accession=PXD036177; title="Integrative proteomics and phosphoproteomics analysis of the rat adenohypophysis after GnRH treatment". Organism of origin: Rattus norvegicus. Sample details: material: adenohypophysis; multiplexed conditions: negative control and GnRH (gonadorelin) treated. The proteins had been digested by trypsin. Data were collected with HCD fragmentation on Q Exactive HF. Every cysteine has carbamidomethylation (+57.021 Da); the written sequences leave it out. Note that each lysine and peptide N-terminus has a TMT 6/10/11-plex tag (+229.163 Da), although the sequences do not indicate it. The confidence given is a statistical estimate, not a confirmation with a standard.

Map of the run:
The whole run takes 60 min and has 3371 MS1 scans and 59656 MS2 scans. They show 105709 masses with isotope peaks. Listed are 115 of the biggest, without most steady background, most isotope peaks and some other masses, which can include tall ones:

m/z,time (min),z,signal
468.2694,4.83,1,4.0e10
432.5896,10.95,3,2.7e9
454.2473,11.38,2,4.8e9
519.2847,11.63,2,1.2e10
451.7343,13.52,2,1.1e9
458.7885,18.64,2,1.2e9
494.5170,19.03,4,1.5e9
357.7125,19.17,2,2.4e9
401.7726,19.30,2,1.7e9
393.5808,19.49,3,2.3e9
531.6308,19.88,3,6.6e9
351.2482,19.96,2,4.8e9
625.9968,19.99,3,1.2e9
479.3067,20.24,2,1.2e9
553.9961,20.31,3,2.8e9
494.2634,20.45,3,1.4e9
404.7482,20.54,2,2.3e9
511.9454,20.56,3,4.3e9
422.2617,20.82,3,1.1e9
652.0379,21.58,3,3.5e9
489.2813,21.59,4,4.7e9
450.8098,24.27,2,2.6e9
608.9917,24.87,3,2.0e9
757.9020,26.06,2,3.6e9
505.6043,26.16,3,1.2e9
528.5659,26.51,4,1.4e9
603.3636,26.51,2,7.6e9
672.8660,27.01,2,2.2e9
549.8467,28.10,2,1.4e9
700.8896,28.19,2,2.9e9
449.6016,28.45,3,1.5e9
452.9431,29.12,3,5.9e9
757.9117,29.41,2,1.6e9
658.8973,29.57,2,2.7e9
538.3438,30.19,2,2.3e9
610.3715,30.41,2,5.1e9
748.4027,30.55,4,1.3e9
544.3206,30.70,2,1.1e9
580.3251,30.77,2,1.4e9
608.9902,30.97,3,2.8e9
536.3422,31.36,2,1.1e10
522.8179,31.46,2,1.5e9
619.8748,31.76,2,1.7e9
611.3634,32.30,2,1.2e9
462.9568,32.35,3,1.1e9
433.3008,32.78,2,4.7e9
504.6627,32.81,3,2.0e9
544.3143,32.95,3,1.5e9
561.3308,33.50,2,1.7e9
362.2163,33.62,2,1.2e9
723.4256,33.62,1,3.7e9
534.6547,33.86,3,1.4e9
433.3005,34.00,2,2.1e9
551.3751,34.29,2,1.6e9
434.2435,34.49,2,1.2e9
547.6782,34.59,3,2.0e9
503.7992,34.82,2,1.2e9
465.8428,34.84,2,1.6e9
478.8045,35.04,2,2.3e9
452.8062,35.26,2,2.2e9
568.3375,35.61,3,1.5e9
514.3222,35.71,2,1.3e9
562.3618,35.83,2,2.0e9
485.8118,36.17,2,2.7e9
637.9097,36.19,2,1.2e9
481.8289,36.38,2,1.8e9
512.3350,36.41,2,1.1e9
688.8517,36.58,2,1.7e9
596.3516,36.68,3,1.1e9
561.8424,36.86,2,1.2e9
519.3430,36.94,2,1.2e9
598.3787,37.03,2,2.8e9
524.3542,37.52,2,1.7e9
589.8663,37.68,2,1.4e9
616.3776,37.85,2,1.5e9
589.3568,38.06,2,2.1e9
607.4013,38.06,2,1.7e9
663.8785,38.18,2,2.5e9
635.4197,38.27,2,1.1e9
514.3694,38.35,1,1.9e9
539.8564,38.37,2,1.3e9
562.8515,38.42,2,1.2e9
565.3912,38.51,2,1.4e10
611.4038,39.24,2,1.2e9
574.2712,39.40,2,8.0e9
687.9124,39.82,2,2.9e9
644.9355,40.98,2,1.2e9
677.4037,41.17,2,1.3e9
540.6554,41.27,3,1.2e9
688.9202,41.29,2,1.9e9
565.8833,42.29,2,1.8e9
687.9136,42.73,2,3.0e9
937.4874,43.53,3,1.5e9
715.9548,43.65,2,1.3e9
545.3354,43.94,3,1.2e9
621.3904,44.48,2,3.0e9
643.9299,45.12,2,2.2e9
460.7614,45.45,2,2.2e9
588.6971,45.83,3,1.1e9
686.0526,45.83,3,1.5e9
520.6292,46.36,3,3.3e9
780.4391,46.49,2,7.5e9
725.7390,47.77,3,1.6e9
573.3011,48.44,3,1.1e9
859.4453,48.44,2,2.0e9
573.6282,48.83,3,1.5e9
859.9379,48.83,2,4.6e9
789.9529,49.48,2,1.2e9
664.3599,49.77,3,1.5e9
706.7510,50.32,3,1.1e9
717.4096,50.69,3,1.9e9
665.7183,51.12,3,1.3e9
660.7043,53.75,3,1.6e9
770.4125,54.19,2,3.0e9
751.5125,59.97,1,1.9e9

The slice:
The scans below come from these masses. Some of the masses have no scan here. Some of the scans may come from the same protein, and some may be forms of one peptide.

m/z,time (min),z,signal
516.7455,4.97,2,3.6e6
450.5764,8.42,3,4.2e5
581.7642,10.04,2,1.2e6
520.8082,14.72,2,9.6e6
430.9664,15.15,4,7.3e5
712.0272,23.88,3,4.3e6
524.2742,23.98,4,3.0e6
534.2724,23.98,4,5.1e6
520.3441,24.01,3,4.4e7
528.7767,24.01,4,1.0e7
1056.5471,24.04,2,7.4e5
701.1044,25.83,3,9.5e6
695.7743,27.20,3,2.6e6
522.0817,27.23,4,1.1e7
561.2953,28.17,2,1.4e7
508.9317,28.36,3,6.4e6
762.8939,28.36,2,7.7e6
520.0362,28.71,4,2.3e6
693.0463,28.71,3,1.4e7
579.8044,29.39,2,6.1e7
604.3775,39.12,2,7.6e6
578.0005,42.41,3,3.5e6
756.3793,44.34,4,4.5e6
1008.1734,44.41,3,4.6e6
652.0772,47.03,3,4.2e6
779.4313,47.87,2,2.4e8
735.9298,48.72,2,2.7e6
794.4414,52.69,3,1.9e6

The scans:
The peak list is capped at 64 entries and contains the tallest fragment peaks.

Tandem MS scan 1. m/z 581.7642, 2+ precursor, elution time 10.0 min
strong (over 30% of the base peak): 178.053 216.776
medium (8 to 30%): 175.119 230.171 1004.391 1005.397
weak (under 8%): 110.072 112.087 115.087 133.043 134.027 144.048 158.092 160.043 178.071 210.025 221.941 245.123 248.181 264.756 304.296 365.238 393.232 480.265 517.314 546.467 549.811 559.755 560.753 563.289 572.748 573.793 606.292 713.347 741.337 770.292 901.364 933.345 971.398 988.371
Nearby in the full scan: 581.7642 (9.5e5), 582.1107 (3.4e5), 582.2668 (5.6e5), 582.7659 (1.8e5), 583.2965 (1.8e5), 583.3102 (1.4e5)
Matches:
- YSTCCSR, probability 98%
Annotation:
mz,ion
230.171,tag ion
175.119,y1
112.087,immonium R-NH3
133.043,immonium C(cam)
158.092,y1-NH3
741.337,b4
770.292,y6
245.123,y2-NH3
713.347,a4
572.748,precursor-H2O²⁺
393.232,b1
901.364,b5
365.238,a1
480.265,b2

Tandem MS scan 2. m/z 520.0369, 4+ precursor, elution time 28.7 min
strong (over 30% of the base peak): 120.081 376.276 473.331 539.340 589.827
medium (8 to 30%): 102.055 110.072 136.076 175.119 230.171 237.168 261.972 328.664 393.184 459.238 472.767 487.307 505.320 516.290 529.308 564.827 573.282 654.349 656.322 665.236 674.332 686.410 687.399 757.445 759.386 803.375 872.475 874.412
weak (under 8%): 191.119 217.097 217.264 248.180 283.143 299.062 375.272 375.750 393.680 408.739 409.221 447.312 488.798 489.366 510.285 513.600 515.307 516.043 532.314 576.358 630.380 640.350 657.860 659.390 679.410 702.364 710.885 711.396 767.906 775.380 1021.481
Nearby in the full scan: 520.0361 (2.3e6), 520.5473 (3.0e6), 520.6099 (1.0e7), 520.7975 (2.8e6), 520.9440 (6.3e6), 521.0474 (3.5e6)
Matches:
- GQESAGIVTSDGSSVPK, probability 90%
Annotation:
mz,ion
376.276,y1
473.331,y2
230.171,tag ion
102.055,immonium E
759.386,b6
237.168,y2²⁺
872.475,b7
702.364,b5

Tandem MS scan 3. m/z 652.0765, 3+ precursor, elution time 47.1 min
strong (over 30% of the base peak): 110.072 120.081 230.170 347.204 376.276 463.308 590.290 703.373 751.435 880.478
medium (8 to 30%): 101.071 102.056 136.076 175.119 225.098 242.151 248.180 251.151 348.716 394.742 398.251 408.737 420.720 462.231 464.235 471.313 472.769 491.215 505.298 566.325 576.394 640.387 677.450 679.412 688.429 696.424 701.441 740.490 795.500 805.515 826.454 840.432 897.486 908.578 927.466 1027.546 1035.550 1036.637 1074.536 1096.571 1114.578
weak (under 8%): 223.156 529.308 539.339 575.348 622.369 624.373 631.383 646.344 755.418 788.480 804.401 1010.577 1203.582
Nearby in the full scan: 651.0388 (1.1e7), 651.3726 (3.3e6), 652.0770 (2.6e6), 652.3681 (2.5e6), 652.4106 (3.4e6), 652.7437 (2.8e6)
Matches:
- IQPQVLQIQTLSK, probability 99%
Annotation:
mz,ion
376.276,y1
230.170,tag ion
463.308,y2
795.500,b5
471.313,b2
696.424,b4
576.394,y3
1036.637,b7
101.071,immonium Q
908.578,b6
394.742,y5-NH3²⁺
788.480,y5-NH3
223.156,y2-H2O²⁺
Likely co-fragmented peptide: GFAFVEFSHLQDATR/3 at m/z 652.01, with y1 175.119, y3 347.204, y4 462.231, b3 505.298, y5 590.290, y6 703.373, b5 751.435, y7 840.432, b6 880.478, y8 927.466, b7 1027.546, y9 1074.536, b8 1114.578, y10 1203.582

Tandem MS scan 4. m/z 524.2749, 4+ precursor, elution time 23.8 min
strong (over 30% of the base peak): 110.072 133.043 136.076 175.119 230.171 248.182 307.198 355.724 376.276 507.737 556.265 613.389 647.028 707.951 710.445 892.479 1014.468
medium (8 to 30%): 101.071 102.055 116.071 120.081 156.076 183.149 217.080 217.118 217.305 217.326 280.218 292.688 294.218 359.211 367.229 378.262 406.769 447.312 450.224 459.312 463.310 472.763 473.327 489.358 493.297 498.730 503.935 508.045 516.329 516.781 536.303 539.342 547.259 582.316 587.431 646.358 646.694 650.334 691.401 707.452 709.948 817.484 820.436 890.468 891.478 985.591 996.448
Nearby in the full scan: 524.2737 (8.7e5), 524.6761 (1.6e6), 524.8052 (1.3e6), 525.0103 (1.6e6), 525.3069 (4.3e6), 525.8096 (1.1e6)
Matches:
- HSQTTDDPLCPPGT[Dehydrated]K, probability 90%
Annotation:
mz,ion
376.276,y1
230.171,tag ion
507.737,b7²⁺
355.724,y5²⁺
110.072,immonium H
613.389,y4
133.043,immonium C(cam)
710.445,y5
556.265,b8²⁺
1014.468,b7
307.198,y4²⁺
498.730,b7-H2O²⁺
516.329,y3
217.080,internal TD
367.229,b1
459.312,y2
450.224,b6²⁺
582.316,b3
101.071,immonium Q
547.259,b8-H2O²⁺
996.448,b7-H2O

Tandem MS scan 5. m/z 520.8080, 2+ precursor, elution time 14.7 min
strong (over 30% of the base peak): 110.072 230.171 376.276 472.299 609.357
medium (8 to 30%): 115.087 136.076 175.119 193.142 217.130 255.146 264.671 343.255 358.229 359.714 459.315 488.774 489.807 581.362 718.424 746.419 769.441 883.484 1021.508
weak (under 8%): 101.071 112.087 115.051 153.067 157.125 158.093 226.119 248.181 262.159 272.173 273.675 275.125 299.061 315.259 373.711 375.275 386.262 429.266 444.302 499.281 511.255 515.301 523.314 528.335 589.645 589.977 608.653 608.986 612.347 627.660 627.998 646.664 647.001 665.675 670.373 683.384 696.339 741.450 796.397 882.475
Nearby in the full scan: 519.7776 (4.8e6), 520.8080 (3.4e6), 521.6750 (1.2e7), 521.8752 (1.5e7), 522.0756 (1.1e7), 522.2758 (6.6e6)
Matches:
- QAPSGVPR, probability 90%
Annotation:
mz,ion
230.171,tag ion
175.119,y1
255.146,y2-NH3
769.441,b6
358.229,b1
670.373,b5
683.384,y7
612.347,y6
429.266,b2
101.071,immonium Q
112.087,immonium R-NH3
158.093,y1-NH3
741.450,a6
272.173,y2

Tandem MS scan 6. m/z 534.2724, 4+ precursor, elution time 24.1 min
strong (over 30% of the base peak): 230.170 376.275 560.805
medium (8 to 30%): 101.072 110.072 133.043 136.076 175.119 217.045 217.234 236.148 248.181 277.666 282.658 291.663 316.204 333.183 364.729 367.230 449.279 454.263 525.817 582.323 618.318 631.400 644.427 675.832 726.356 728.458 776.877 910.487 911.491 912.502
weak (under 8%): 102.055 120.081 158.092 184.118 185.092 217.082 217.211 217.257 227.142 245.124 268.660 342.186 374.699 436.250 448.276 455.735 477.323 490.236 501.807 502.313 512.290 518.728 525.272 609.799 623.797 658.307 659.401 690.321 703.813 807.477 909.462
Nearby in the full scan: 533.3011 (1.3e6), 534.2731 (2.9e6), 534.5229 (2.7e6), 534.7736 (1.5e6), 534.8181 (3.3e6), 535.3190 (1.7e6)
Against scan 4, the neutral mass is about 39.99 Da heavier. Recurring here: scan 4's b1, b3 and y1.
Matches:
- HSQTTDDPLCPPGTK + a sodium ion in place of a proton (+21.982 Da) (site open), probability 90%
Annotation:
mz,ion
376.275,y1
230.170,tag ion
675.832,y10²⁺
110.072,immonium H
367.230,b1
631.400,y4
726.356,y11²⁺
364.729,y5²⁺
618.318,y9²⁺
776.877,y12²⁺
333.183,b4-H2O²⁺
454.263,b2
291.663,b3²⁺
282.658,b3-H2O²⁺
582.323,b3
133.043,immonium C(cam)
101.072,immonium Q
316.204,y4²⁺
728.458,y5
703.813,b10²⁺
623.797,b9²⁺
477.323,y2
342.186,b4²⁺
436.250,b2-H2O
184.118,b1²⁺
609.799,y9-NH3²⁺
518.728,b7²⁺
217.082,internal TD

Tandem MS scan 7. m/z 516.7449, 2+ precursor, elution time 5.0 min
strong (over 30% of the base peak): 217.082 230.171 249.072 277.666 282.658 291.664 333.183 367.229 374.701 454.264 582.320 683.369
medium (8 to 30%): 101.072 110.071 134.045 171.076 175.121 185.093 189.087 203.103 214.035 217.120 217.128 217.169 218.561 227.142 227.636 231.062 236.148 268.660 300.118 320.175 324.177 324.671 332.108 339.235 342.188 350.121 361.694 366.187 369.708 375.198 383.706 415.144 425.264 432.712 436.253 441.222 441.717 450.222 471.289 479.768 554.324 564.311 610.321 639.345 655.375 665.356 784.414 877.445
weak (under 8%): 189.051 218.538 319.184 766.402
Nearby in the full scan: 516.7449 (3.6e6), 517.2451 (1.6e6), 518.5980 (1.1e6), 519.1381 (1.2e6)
Compared with scan 4, the neutral mass is about 1061.60 Da lighter. Recurring here: scan 4's b1, b3 and b6²⁺.
Matches:
- HSQTTDD, probability 99%
Annotation:
mz,ion
333.183,b4-H2O²⁺
582.320,b3
367.229,b1
454.264,b2
249.072,y2
217.082,internal TD
683.369,b4
230.171,tag ion
342.188,b4²⁺
134.045,y1
185.093,internal TT-H2O
101.072,immonium Q
383.706,b5-H2O²⁺
441.222,b6-H2O²⁺
564.311,b3-H2O
231.062,y2-H2O
436.253,b2-H2O
554.324,a3
110.071,immonium H
203.103,internal TT
441.717,b6-NH3²⁺
665.356,b4-H2O
189.087,internal TD-CO
339.235,a1
450.222,b6²⁺
655.375,a4
350.121,y3
332.108,y3-H2O
784.414,b5
766.402,b5-H2O

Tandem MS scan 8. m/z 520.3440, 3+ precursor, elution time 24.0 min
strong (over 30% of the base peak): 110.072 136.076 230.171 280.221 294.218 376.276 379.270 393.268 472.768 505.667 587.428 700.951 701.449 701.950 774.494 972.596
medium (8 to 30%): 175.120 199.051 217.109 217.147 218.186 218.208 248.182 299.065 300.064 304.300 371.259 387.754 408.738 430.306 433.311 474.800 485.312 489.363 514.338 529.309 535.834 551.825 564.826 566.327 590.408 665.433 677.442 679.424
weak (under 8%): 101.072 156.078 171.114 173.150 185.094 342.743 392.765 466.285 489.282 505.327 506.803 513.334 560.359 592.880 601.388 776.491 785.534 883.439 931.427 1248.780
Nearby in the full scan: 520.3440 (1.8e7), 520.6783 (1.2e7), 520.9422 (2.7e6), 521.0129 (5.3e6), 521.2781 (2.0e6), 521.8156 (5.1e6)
Matches:
- KPTPSTLK, probability 99%
Annotation:
mz,ion
230.171,tag ion
774.494,y5
294.218,b1²⁺
972.596,y7
393.268,b3²⁺
376.276,y1
587.428,b1
489.363,y2
677.442,y4
590.408,y3
514.338,precursor-H2O³⁺
387.754,y5²⁺
535.834,b6²⁺
485.312,b5²⁺
785.534,b3
342.743,b2²⁺

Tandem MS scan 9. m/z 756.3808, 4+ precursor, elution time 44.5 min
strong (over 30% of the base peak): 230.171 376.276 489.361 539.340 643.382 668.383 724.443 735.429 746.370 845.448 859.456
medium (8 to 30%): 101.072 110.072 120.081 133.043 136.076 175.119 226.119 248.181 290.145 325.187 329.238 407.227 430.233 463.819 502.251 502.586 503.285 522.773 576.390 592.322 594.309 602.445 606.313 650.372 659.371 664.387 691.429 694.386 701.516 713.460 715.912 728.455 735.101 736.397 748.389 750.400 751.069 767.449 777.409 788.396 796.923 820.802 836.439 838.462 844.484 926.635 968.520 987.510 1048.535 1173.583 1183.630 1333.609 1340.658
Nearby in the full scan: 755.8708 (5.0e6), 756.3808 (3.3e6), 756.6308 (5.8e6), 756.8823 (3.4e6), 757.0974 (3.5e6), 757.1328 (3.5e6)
Matches:
- LCENLQGECPPPTSELNSVEYK, probability 99%
Annotation:
mz,ion
376.276,y1
668.383,y3
539.340,y2
230.171,tag ion
746.370,b4
859.456,b5
845.448,y13²⁺
987.510,b6
136.076,immonium Y
796.923,y12²⁺
133.043,immonium C(cam)
1173.583,b8
1333.609,b9
767.449,y4
968.520,y6
748.389,y11²⁺
101.072,immonium Q
503.285,b2
650.372,y3-H2O
836.439,y13-H2O²⁺

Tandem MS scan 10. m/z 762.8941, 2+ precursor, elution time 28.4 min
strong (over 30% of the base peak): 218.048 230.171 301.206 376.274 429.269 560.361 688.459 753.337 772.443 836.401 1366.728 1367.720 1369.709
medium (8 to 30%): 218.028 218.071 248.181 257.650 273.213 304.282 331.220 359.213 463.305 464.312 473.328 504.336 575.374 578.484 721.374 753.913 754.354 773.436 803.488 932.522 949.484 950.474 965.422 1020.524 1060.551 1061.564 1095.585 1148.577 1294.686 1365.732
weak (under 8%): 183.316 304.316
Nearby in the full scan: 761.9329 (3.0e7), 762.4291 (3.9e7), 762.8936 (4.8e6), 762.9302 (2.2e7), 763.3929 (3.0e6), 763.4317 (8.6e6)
Matches:
- TCFDPDSPK, probability 99%
Annotation:
mz,ion
230.171,tag ion
753.337,b4
772.443,y5
560.361,y3
376.274,y1
965.422,b6
331.220,b1
473.328,y2

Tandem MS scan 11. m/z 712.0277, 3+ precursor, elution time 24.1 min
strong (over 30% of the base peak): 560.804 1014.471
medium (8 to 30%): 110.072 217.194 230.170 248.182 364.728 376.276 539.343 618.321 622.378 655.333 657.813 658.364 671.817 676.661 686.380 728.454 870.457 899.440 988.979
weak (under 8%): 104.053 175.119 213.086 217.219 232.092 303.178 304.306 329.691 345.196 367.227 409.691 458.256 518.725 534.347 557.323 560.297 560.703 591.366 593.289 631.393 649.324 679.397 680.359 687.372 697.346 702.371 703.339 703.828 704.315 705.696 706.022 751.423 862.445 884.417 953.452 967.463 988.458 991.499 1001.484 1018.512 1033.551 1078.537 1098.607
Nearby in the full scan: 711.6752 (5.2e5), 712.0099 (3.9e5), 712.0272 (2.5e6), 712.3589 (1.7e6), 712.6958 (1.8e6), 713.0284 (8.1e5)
The same neutral mass as scan 6, at another charge and at about the same time. Shared peaks include scan 6's b1, b7²⁺, y1, y4, y5, y5²⁺ and y9²⁺.
Matches:
- HSQTTDDPLCPPGTK + a sodium ion in place of a proton (+21.982 Da) (site open), probability 90%
Annotation:
mz,ion
230.170,tag ion
376.276,y1
870.457,y6-H2O
364.728,y5²⁺
728.454,y5
110.072,immonium H
899.440,b6
618.321,y9²⁺
367.227,b1
884.417,y14²⁺
706.022,precursor-H2O³⁺
631.393,y4
518.725,b7²⁺
1098.607,y8
534.347,y3

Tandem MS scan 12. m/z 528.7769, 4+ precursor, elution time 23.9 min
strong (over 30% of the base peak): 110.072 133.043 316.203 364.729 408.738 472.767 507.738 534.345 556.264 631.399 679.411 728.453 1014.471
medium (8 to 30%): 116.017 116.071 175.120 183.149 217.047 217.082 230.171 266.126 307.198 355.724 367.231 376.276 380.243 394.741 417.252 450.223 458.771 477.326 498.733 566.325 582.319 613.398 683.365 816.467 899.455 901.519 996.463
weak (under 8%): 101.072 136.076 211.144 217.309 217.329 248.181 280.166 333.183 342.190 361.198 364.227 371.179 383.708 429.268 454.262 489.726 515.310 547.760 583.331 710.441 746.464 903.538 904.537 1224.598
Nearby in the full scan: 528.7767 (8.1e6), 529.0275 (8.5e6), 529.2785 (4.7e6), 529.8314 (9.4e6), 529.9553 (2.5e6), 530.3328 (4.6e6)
Compared with scan 4, the neutral mass is about 18.01 Da heavier. Recurring here: scan 4's b1, b3, b6²⁺, b7, b7²⁺, b8²⁺ and y1. Moved by the same mass, divided by the ion's charge: that scan's y2 to 477.326, y3 to 534.345, y4 to 631.399, y4²⁺ to 316.203, y5 to 728.453.
Matches:
- HSQTTDDPLCPPGTK, probability 99%
Annotation:
mz,ion
364.729,y5²⁺
507.738,b7²⁺
631.399,y4
133.043,immonium C(cam)
1014.471,b7
556.264,b8²⁺
728.453,y5
316.203,y4²⁺
534.345,y3
110.072,immonium H
376.276,y1
498.733,b7-H2O²⁺
230.171,tag ion
183.149,internal PL-CO
307.198,y4-H2O²⁺
582.319,b3
217.082,internal TD
450.223,b6²⁺
477.326,y2
367.231,b1
683.365,b4
355.724,y5-H2O²⁺
996.463,b7-H2O
383.708,b5-H2O²⁺
211.144,internal PL
342.190,b4²⁺
101.072,immonium Q
454.262,b2
1224.598,b9
710.441,y5-H2O
333.183,b4-H2O²⁺

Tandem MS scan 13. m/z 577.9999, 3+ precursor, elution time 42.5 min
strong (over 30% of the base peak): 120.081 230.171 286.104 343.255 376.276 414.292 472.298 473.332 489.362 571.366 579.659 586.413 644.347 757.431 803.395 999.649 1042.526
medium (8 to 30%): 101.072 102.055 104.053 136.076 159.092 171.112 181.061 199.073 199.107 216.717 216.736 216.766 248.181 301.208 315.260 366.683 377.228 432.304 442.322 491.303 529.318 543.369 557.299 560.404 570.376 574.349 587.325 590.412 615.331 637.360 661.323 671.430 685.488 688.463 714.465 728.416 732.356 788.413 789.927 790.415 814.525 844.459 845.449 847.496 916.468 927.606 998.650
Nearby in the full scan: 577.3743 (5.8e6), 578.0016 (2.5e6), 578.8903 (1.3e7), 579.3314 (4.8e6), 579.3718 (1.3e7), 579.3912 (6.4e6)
Matches:
- DAMNAAIQQAIK, probability 99%
Annotation:
mz,ion
376.276,y1
230.171,tag ion
803.395,b6
489.362,y2
560.404,y3
732.356,b5
543.369,y3-NH3
671.430,y4-NH3
661.323,b4
916.468,b7
688.463,y4
104.053,immonium M
101.072,immonium Q

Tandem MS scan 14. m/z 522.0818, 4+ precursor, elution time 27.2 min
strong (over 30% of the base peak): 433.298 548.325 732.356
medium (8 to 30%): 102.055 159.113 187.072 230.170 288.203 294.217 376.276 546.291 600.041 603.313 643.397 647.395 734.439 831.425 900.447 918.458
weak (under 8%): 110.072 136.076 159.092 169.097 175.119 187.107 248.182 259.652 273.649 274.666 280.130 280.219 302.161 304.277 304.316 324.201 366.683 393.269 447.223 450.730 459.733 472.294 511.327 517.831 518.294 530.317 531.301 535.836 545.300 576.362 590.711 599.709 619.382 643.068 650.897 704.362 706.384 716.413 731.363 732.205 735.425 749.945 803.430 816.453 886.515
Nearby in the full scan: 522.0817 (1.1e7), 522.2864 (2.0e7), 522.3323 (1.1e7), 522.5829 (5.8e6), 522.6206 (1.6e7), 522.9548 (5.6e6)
Relative to scan 8, the neutral mass is about 526.29 Da heavier. Recurring here: that scan's b1²⁺, b3²⁺ and b6²⁺. Moved by the same mass, divided by the ion's charge: scan 8's y5²⁺ to 650.897 (y10²⁺ here).
Matches:
- KPTPSTLKAGELR, probability 90%
Annotation:
mz,ion
288.203,y2
230.170,tag ion
600.041,b11³⁺
294.217,b1²⁺
102.055,immonium E
749.945,y12²⁺
650.897,y10²⁺
175.119,y1
393.269,b3²⁺
545.300,y5
535.836,b6²⁺
517.831,precursor-NH3⁴⁺

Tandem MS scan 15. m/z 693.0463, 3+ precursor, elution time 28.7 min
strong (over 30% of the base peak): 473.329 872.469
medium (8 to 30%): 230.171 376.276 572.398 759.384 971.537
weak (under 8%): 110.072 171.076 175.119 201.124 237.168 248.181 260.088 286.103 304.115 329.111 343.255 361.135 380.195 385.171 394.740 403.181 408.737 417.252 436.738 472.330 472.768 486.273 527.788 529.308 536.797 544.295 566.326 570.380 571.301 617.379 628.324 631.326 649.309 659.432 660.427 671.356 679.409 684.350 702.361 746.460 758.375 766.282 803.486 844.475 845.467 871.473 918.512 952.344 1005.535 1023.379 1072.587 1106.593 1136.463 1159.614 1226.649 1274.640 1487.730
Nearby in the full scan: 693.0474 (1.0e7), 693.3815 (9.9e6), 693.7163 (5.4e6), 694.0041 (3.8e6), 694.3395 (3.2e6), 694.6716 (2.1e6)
Same neutral mass as scan 2, in a different charge state and at about the same time. The peaks in common include scan 2's b5, b6, b7, y1, y2 and y2²⁺.
Matches:
- GQESAGIVTSDGSSVPK, probability 99%
Annotation:
mz,ion
473.329,y2
872.469,b7
759.384,b6
971.537,b8
376.276,y1
230.171,tag ion
572.398,y3
659.432,y4
803.486,y6
702.361,b5
1072.587,b9
844.475,a7
237.168,y2²⁺
201.124,internal VT
918.512,y7
746.460,y5
1106.593,y9
361.135,internal TSDG
631.326,b4
544.295,b3
1005.535,y8
1487.730,b14-H2O
260.088,internal SDG
684.350,b5-H2O
403.181,internal VTSD
304.115,internal TSD
286.103,internal TSD-H2O
1274.640,b11
1159.614,b10

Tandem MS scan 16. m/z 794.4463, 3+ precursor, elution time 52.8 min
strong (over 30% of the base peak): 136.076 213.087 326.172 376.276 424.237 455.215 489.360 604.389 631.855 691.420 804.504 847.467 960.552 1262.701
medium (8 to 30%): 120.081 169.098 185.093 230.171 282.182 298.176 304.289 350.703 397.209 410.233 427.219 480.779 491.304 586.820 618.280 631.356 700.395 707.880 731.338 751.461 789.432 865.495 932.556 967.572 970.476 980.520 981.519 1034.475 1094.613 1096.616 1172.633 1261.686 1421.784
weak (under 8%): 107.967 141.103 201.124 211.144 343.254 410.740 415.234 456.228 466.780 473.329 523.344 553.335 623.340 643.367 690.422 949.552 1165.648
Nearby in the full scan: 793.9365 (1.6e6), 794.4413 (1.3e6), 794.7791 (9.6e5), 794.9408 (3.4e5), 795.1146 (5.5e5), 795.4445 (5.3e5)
Matches:
- VHSFFIPDIEYLSDLK, probability 99%
Annotation:
mz,ion
960.552,b6
213.087,internal PD
691.420,y4
376.276,y1
604.389,y3
489.360,y2
847.467,b5
455.215,internal PDIE
804.504,y5
326.172,internal IPD
424.237,b5²⁺
136.076,immonium Y
120.081,immonium F
230.171,tag ion
967.572,y6
707.880,b10²⁺
350.703,b4²⁺
700.395,b4
1421.784,y10
480.779,b6²⁺
1096.616,y7
586.820,b8²⁺
618.280,internal PDIEY
1172.633,b8
185.093,internal PD-CO
932.556,a6
201.124,internal LS
643.367,b9²⁺
211.144,internal IP
553.335,b3
415.234,b5-H2O²⁺
949.552,y6-H2O

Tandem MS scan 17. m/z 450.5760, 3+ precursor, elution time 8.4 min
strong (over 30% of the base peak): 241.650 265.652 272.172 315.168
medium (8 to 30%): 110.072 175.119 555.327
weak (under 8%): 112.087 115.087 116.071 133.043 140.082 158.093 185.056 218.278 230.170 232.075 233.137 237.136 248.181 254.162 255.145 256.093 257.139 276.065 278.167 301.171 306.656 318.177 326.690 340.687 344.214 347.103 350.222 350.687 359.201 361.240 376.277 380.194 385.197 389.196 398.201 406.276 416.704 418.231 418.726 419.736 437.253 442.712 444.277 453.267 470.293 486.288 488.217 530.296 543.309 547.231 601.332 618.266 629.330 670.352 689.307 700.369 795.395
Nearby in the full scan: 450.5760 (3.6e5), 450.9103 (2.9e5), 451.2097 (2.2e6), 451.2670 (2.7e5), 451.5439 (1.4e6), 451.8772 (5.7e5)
Matches:
- QQGHDPVSPR, probability 99%
Annotation:
mz,ion
272.172,y2
175.119,y1
555.327,y5
110.072,immonium H
255.145,y2-NH3
543.309,b3
398.201,b5²⁺
230.170,tag ion
158.093,y1-NH3
254.162,y2-H2O
112.087,immonium R-NH3
359.201,y3
486.288,b2
340.687,b4²⁺
670.352,y6
389.196,b5-H2O²⁺
795.395,b5
278.167,y5²⁺

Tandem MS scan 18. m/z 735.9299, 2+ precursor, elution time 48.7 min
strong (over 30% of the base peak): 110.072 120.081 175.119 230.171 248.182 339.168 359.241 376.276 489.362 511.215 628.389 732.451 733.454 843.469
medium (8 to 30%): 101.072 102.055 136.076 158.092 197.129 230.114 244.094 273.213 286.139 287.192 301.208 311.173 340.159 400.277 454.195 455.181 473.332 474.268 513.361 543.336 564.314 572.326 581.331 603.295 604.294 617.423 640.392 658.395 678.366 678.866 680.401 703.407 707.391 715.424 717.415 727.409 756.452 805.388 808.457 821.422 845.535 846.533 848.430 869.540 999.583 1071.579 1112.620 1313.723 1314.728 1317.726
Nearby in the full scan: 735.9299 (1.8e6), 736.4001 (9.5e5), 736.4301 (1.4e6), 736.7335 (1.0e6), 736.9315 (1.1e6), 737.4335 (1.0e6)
Matches:
- GIIDQIQDALR, probability 99%
Annotation:
mz,ion
230.171,tag ion
175.119,y1
359.241,y3
628.389,b4
843.469,y7
1112.620,b8
756.452,b5
101.072,immonium Q
400.277,b2
287.192,b1
727.409,precursor-NH3²⁺
474.268,y4
1071.579,y9
158.092,y1-NH3
513.361,b3

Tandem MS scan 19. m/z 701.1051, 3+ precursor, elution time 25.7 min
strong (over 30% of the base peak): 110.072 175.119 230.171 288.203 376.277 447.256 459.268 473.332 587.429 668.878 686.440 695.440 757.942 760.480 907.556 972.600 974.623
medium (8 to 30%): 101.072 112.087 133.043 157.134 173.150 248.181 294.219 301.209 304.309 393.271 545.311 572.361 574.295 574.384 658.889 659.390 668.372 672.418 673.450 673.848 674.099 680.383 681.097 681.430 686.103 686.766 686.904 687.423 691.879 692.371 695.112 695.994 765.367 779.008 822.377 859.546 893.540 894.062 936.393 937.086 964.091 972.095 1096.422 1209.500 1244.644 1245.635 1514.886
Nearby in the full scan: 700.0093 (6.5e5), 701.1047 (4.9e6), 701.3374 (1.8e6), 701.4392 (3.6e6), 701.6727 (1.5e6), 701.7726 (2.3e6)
Matches:
- KPTP[Oxidation]STLKAGELR, probability 35%
Annotation:
mz,ion
288.203,y2
230.171,tag ion
907.556,b11²⁺
695.440,precursor-NH3³⁺
175.119,y1
587.429,b1
757.942,y12²⁺
695.112,precursor-H2O³⁺
294.219,b1²⁺
964.091,b12²⁺
393.271,b3²⁺
659.390,y10²⁺ 13C
545.311,y5
779.008,b8²⁺
1514.886,y12
658.889,y10²⁺
112.087,immonium R-NH3

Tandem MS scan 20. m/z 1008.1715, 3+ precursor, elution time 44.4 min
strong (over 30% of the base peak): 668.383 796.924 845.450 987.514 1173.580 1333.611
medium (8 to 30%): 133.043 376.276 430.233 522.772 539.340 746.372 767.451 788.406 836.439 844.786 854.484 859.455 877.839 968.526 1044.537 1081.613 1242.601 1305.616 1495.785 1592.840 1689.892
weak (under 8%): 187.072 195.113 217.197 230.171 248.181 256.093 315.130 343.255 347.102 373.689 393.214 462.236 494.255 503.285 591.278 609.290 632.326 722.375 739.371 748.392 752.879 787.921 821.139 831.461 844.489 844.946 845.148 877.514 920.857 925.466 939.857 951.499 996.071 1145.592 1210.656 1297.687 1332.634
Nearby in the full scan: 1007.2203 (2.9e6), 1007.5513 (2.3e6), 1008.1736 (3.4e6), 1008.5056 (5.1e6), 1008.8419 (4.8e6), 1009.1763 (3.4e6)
Same neutral mass as scan 9, in a different charge state and at about the same time. Shared peaks include that scan's y1, y2, y3, y4, y6, y11²⁺, y12²⁺ and y13²⁺.
Matches:
- LCENLQGECPPPTSELNSVEYK, probability 99%
Annotation:
mz,ion
845.450,y13²⁺
1333.611,b9
796.924,y12²⁺
1173.580,b8
987.514,b6
668.383,y3
539.340,y2
859.455,b5
746.372,b4
968.526,y6
1305.616,a9
376.276,y1
1592.840,y12
854.484,y5
836.439,y13-H2O²⁺
133.043,immonium C(cam)
1495.785,y11
767.451,y4
1689.892,y13
1081.613,y7
1044.537,b7
788.406,y12-NH3²⁺
609.290,internal PPPTSE
1297.687,y9
230.171,tag ion
632.326,b3
393.214,internal PPPT
748.392,y11²⁺
1210.656,y8
347.102,internal GEC
925.466,y14²⁺
831.461,a5
195.113,internal PP
503.285,b2
343.255,b1
187.072,internal GE
951.499,y6-NH3
787.921,y12-H2O²⁺
315.130,internal QGE

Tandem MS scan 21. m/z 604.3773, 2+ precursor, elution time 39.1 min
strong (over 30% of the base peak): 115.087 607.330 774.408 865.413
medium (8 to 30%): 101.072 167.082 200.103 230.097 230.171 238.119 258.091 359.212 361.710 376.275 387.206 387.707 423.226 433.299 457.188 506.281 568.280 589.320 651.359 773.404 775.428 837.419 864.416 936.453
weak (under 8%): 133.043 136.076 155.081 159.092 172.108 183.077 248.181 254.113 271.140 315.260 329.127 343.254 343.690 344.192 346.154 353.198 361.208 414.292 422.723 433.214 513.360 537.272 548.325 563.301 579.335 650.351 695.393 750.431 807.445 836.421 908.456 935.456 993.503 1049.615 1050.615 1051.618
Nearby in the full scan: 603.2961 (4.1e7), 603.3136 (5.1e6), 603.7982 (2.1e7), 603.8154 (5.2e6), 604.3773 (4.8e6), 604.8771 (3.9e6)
Matches:
- IAVFN[Deamidated]GK, probability 80%
Annotation:
mz,ion
230.171,tag ion
433.299,y2
376.275,y1
343.254,b1
414.292,b2
315.260,a1
548.325,y3
513.360,b3
695.393,y4

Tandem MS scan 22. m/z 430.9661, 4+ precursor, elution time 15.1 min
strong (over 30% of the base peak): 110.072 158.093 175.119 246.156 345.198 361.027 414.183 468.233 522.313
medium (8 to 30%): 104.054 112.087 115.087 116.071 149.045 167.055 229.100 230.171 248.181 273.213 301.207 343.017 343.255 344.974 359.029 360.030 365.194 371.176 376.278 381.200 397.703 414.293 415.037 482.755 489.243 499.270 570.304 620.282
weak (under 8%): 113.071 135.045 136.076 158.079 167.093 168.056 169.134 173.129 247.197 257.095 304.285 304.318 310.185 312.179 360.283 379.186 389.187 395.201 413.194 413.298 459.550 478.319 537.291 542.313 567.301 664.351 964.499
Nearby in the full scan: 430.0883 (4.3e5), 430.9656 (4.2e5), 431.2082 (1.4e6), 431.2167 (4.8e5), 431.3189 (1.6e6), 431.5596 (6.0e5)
Matches:
- DPGAHSLGHMGADAR, probability 99%
Annotation:
mz,ion
110.072,immonium H
175.119,y1
158.093,y1-NH3
345.198,b1
246.156,y2
489.243,y5
230.171,tag ion
570.304,b4
104.054,immonium M
620.282,y6
112.087,immonium R-NH3
397.703,b6²⁺
482.755,b8²⁺
499.270,b3
542.313,a4
964.499,b8
459.550,y14³⁺
395.201,internal HSLG

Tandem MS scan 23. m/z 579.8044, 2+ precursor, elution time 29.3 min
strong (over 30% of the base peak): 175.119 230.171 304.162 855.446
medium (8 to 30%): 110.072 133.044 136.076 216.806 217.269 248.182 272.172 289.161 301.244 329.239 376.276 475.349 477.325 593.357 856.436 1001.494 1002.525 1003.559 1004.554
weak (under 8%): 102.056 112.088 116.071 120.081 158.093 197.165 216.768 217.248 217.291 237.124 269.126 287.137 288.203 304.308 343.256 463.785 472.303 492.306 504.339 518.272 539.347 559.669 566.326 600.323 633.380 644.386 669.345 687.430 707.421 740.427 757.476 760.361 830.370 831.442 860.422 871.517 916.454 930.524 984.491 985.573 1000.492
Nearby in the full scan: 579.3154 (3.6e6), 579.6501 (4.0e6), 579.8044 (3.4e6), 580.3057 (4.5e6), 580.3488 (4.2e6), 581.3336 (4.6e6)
Matches:
- VYTFDER, probability 98%
Annotation:
mz,ion
304.162,y2
175.119,y1
230.171,tag ion
855.446,b5
329.239,b1
136.076,immonium Y
301.244,a1
593.357,b3
112.088,immonium R-NH3
158.093,y1-NH3
120.081,immonium F
830.370,y6
102.056,immonium E
492.306,b2
740.427,b4
984.491,b6
287.137,y2-NH3

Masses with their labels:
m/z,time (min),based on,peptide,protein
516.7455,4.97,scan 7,HSQTTDD,Col4a1
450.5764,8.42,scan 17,QQGHDPVSPR,Wac
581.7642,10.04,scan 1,YSTCCSR,Pogz
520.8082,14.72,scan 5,QAPSGVPR,Pappa2
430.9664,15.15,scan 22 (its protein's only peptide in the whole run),DPGAHSLGHMGADAR,Tcf20 (rests on one peptide)
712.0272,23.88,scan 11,"HSQTTDDPLCPPGTK and a sodium ion in place of a proton (+21.982 Da), position not fixed by the fragments",Col4a1
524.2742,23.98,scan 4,HSQTTDDPLCPPGT[Dehydrated]K,Col4a1
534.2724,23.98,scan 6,"HSQTTDDPLCPPGTK and a sodium ion in place of a proton (+21.982 Da), position not fixed by the fragments",Col4a1
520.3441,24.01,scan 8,KPTPSTLK,Col4a1
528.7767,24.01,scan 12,HSQTTDDPLCPPGTK,Col4a1
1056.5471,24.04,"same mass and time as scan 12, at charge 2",HSQTTDDPLCPPGTK,Col4a1
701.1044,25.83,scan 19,KPTP[Oxidation]STLKAGELR (only a guess),"Col4a1, if the peptide is right"
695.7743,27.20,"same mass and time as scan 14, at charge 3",KPTPSTLKAGELR,Col4a1
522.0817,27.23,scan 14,KPTPSTLKAGELR,Col4a1
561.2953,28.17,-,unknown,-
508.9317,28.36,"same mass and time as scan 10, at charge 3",TCFDPDSPK,Pappa2
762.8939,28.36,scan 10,TCFDPDSPK,Pappa2
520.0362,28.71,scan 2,GQESAGIVTSDGSSVPK,Ppat
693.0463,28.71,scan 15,GQESAGIVTSDGSSVPK,Ppat
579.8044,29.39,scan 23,VYTFDER,Pappa2
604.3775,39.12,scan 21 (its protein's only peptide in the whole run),IAVFN[Deamidated]GK (uncertain),"Tdg, if the peptide is right (rests on one peptide)"
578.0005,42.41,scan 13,DAMNAAIQQAIK,Zfp622l1
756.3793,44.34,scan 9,LCENLQGECPPPTSELNSVEYK,Pappa2
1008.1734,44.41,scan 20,LCENLQGECPPPTSELNSVEYK,Pappa2
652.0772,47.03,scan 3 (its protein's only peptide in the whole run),IQPQVLQIQTLSK,Ciz1 (rests on one peptide)
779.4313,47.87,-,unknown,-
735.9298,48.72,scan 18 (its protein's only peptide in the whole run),GIIDQIQDALR,Tmem94 (rests on one peptide)
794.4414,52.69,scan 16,VHSFFIPDIEYLSDLK,Zfp622l1

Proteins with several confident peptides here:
- Scans 4, 6, 7, 8, 11, 12 and 14: 4 peptides of Collagen type IV alpha 1 chain (Col4a1, F1MA59). These scans cover residues 1451-1465 and 1644-1656 of its 1669 residues. Scan 19 may belong here too.
- Scans 5, 9, 10, 20 and 23: 4 peptides of Pappalysin 2 (Pappa2, A0A0G2JU68). These scans cover residues 102-109, 655-663, 1022-1028 and 1642-1663 of its 1788 residues.
- Scans 13 and 16: 2 peptides of Zinc finger protein 622 like 1 (Zfp622l1, A0ABK0LLS1). These scans cover residues 490-501 and 631-646 of its 786 residues.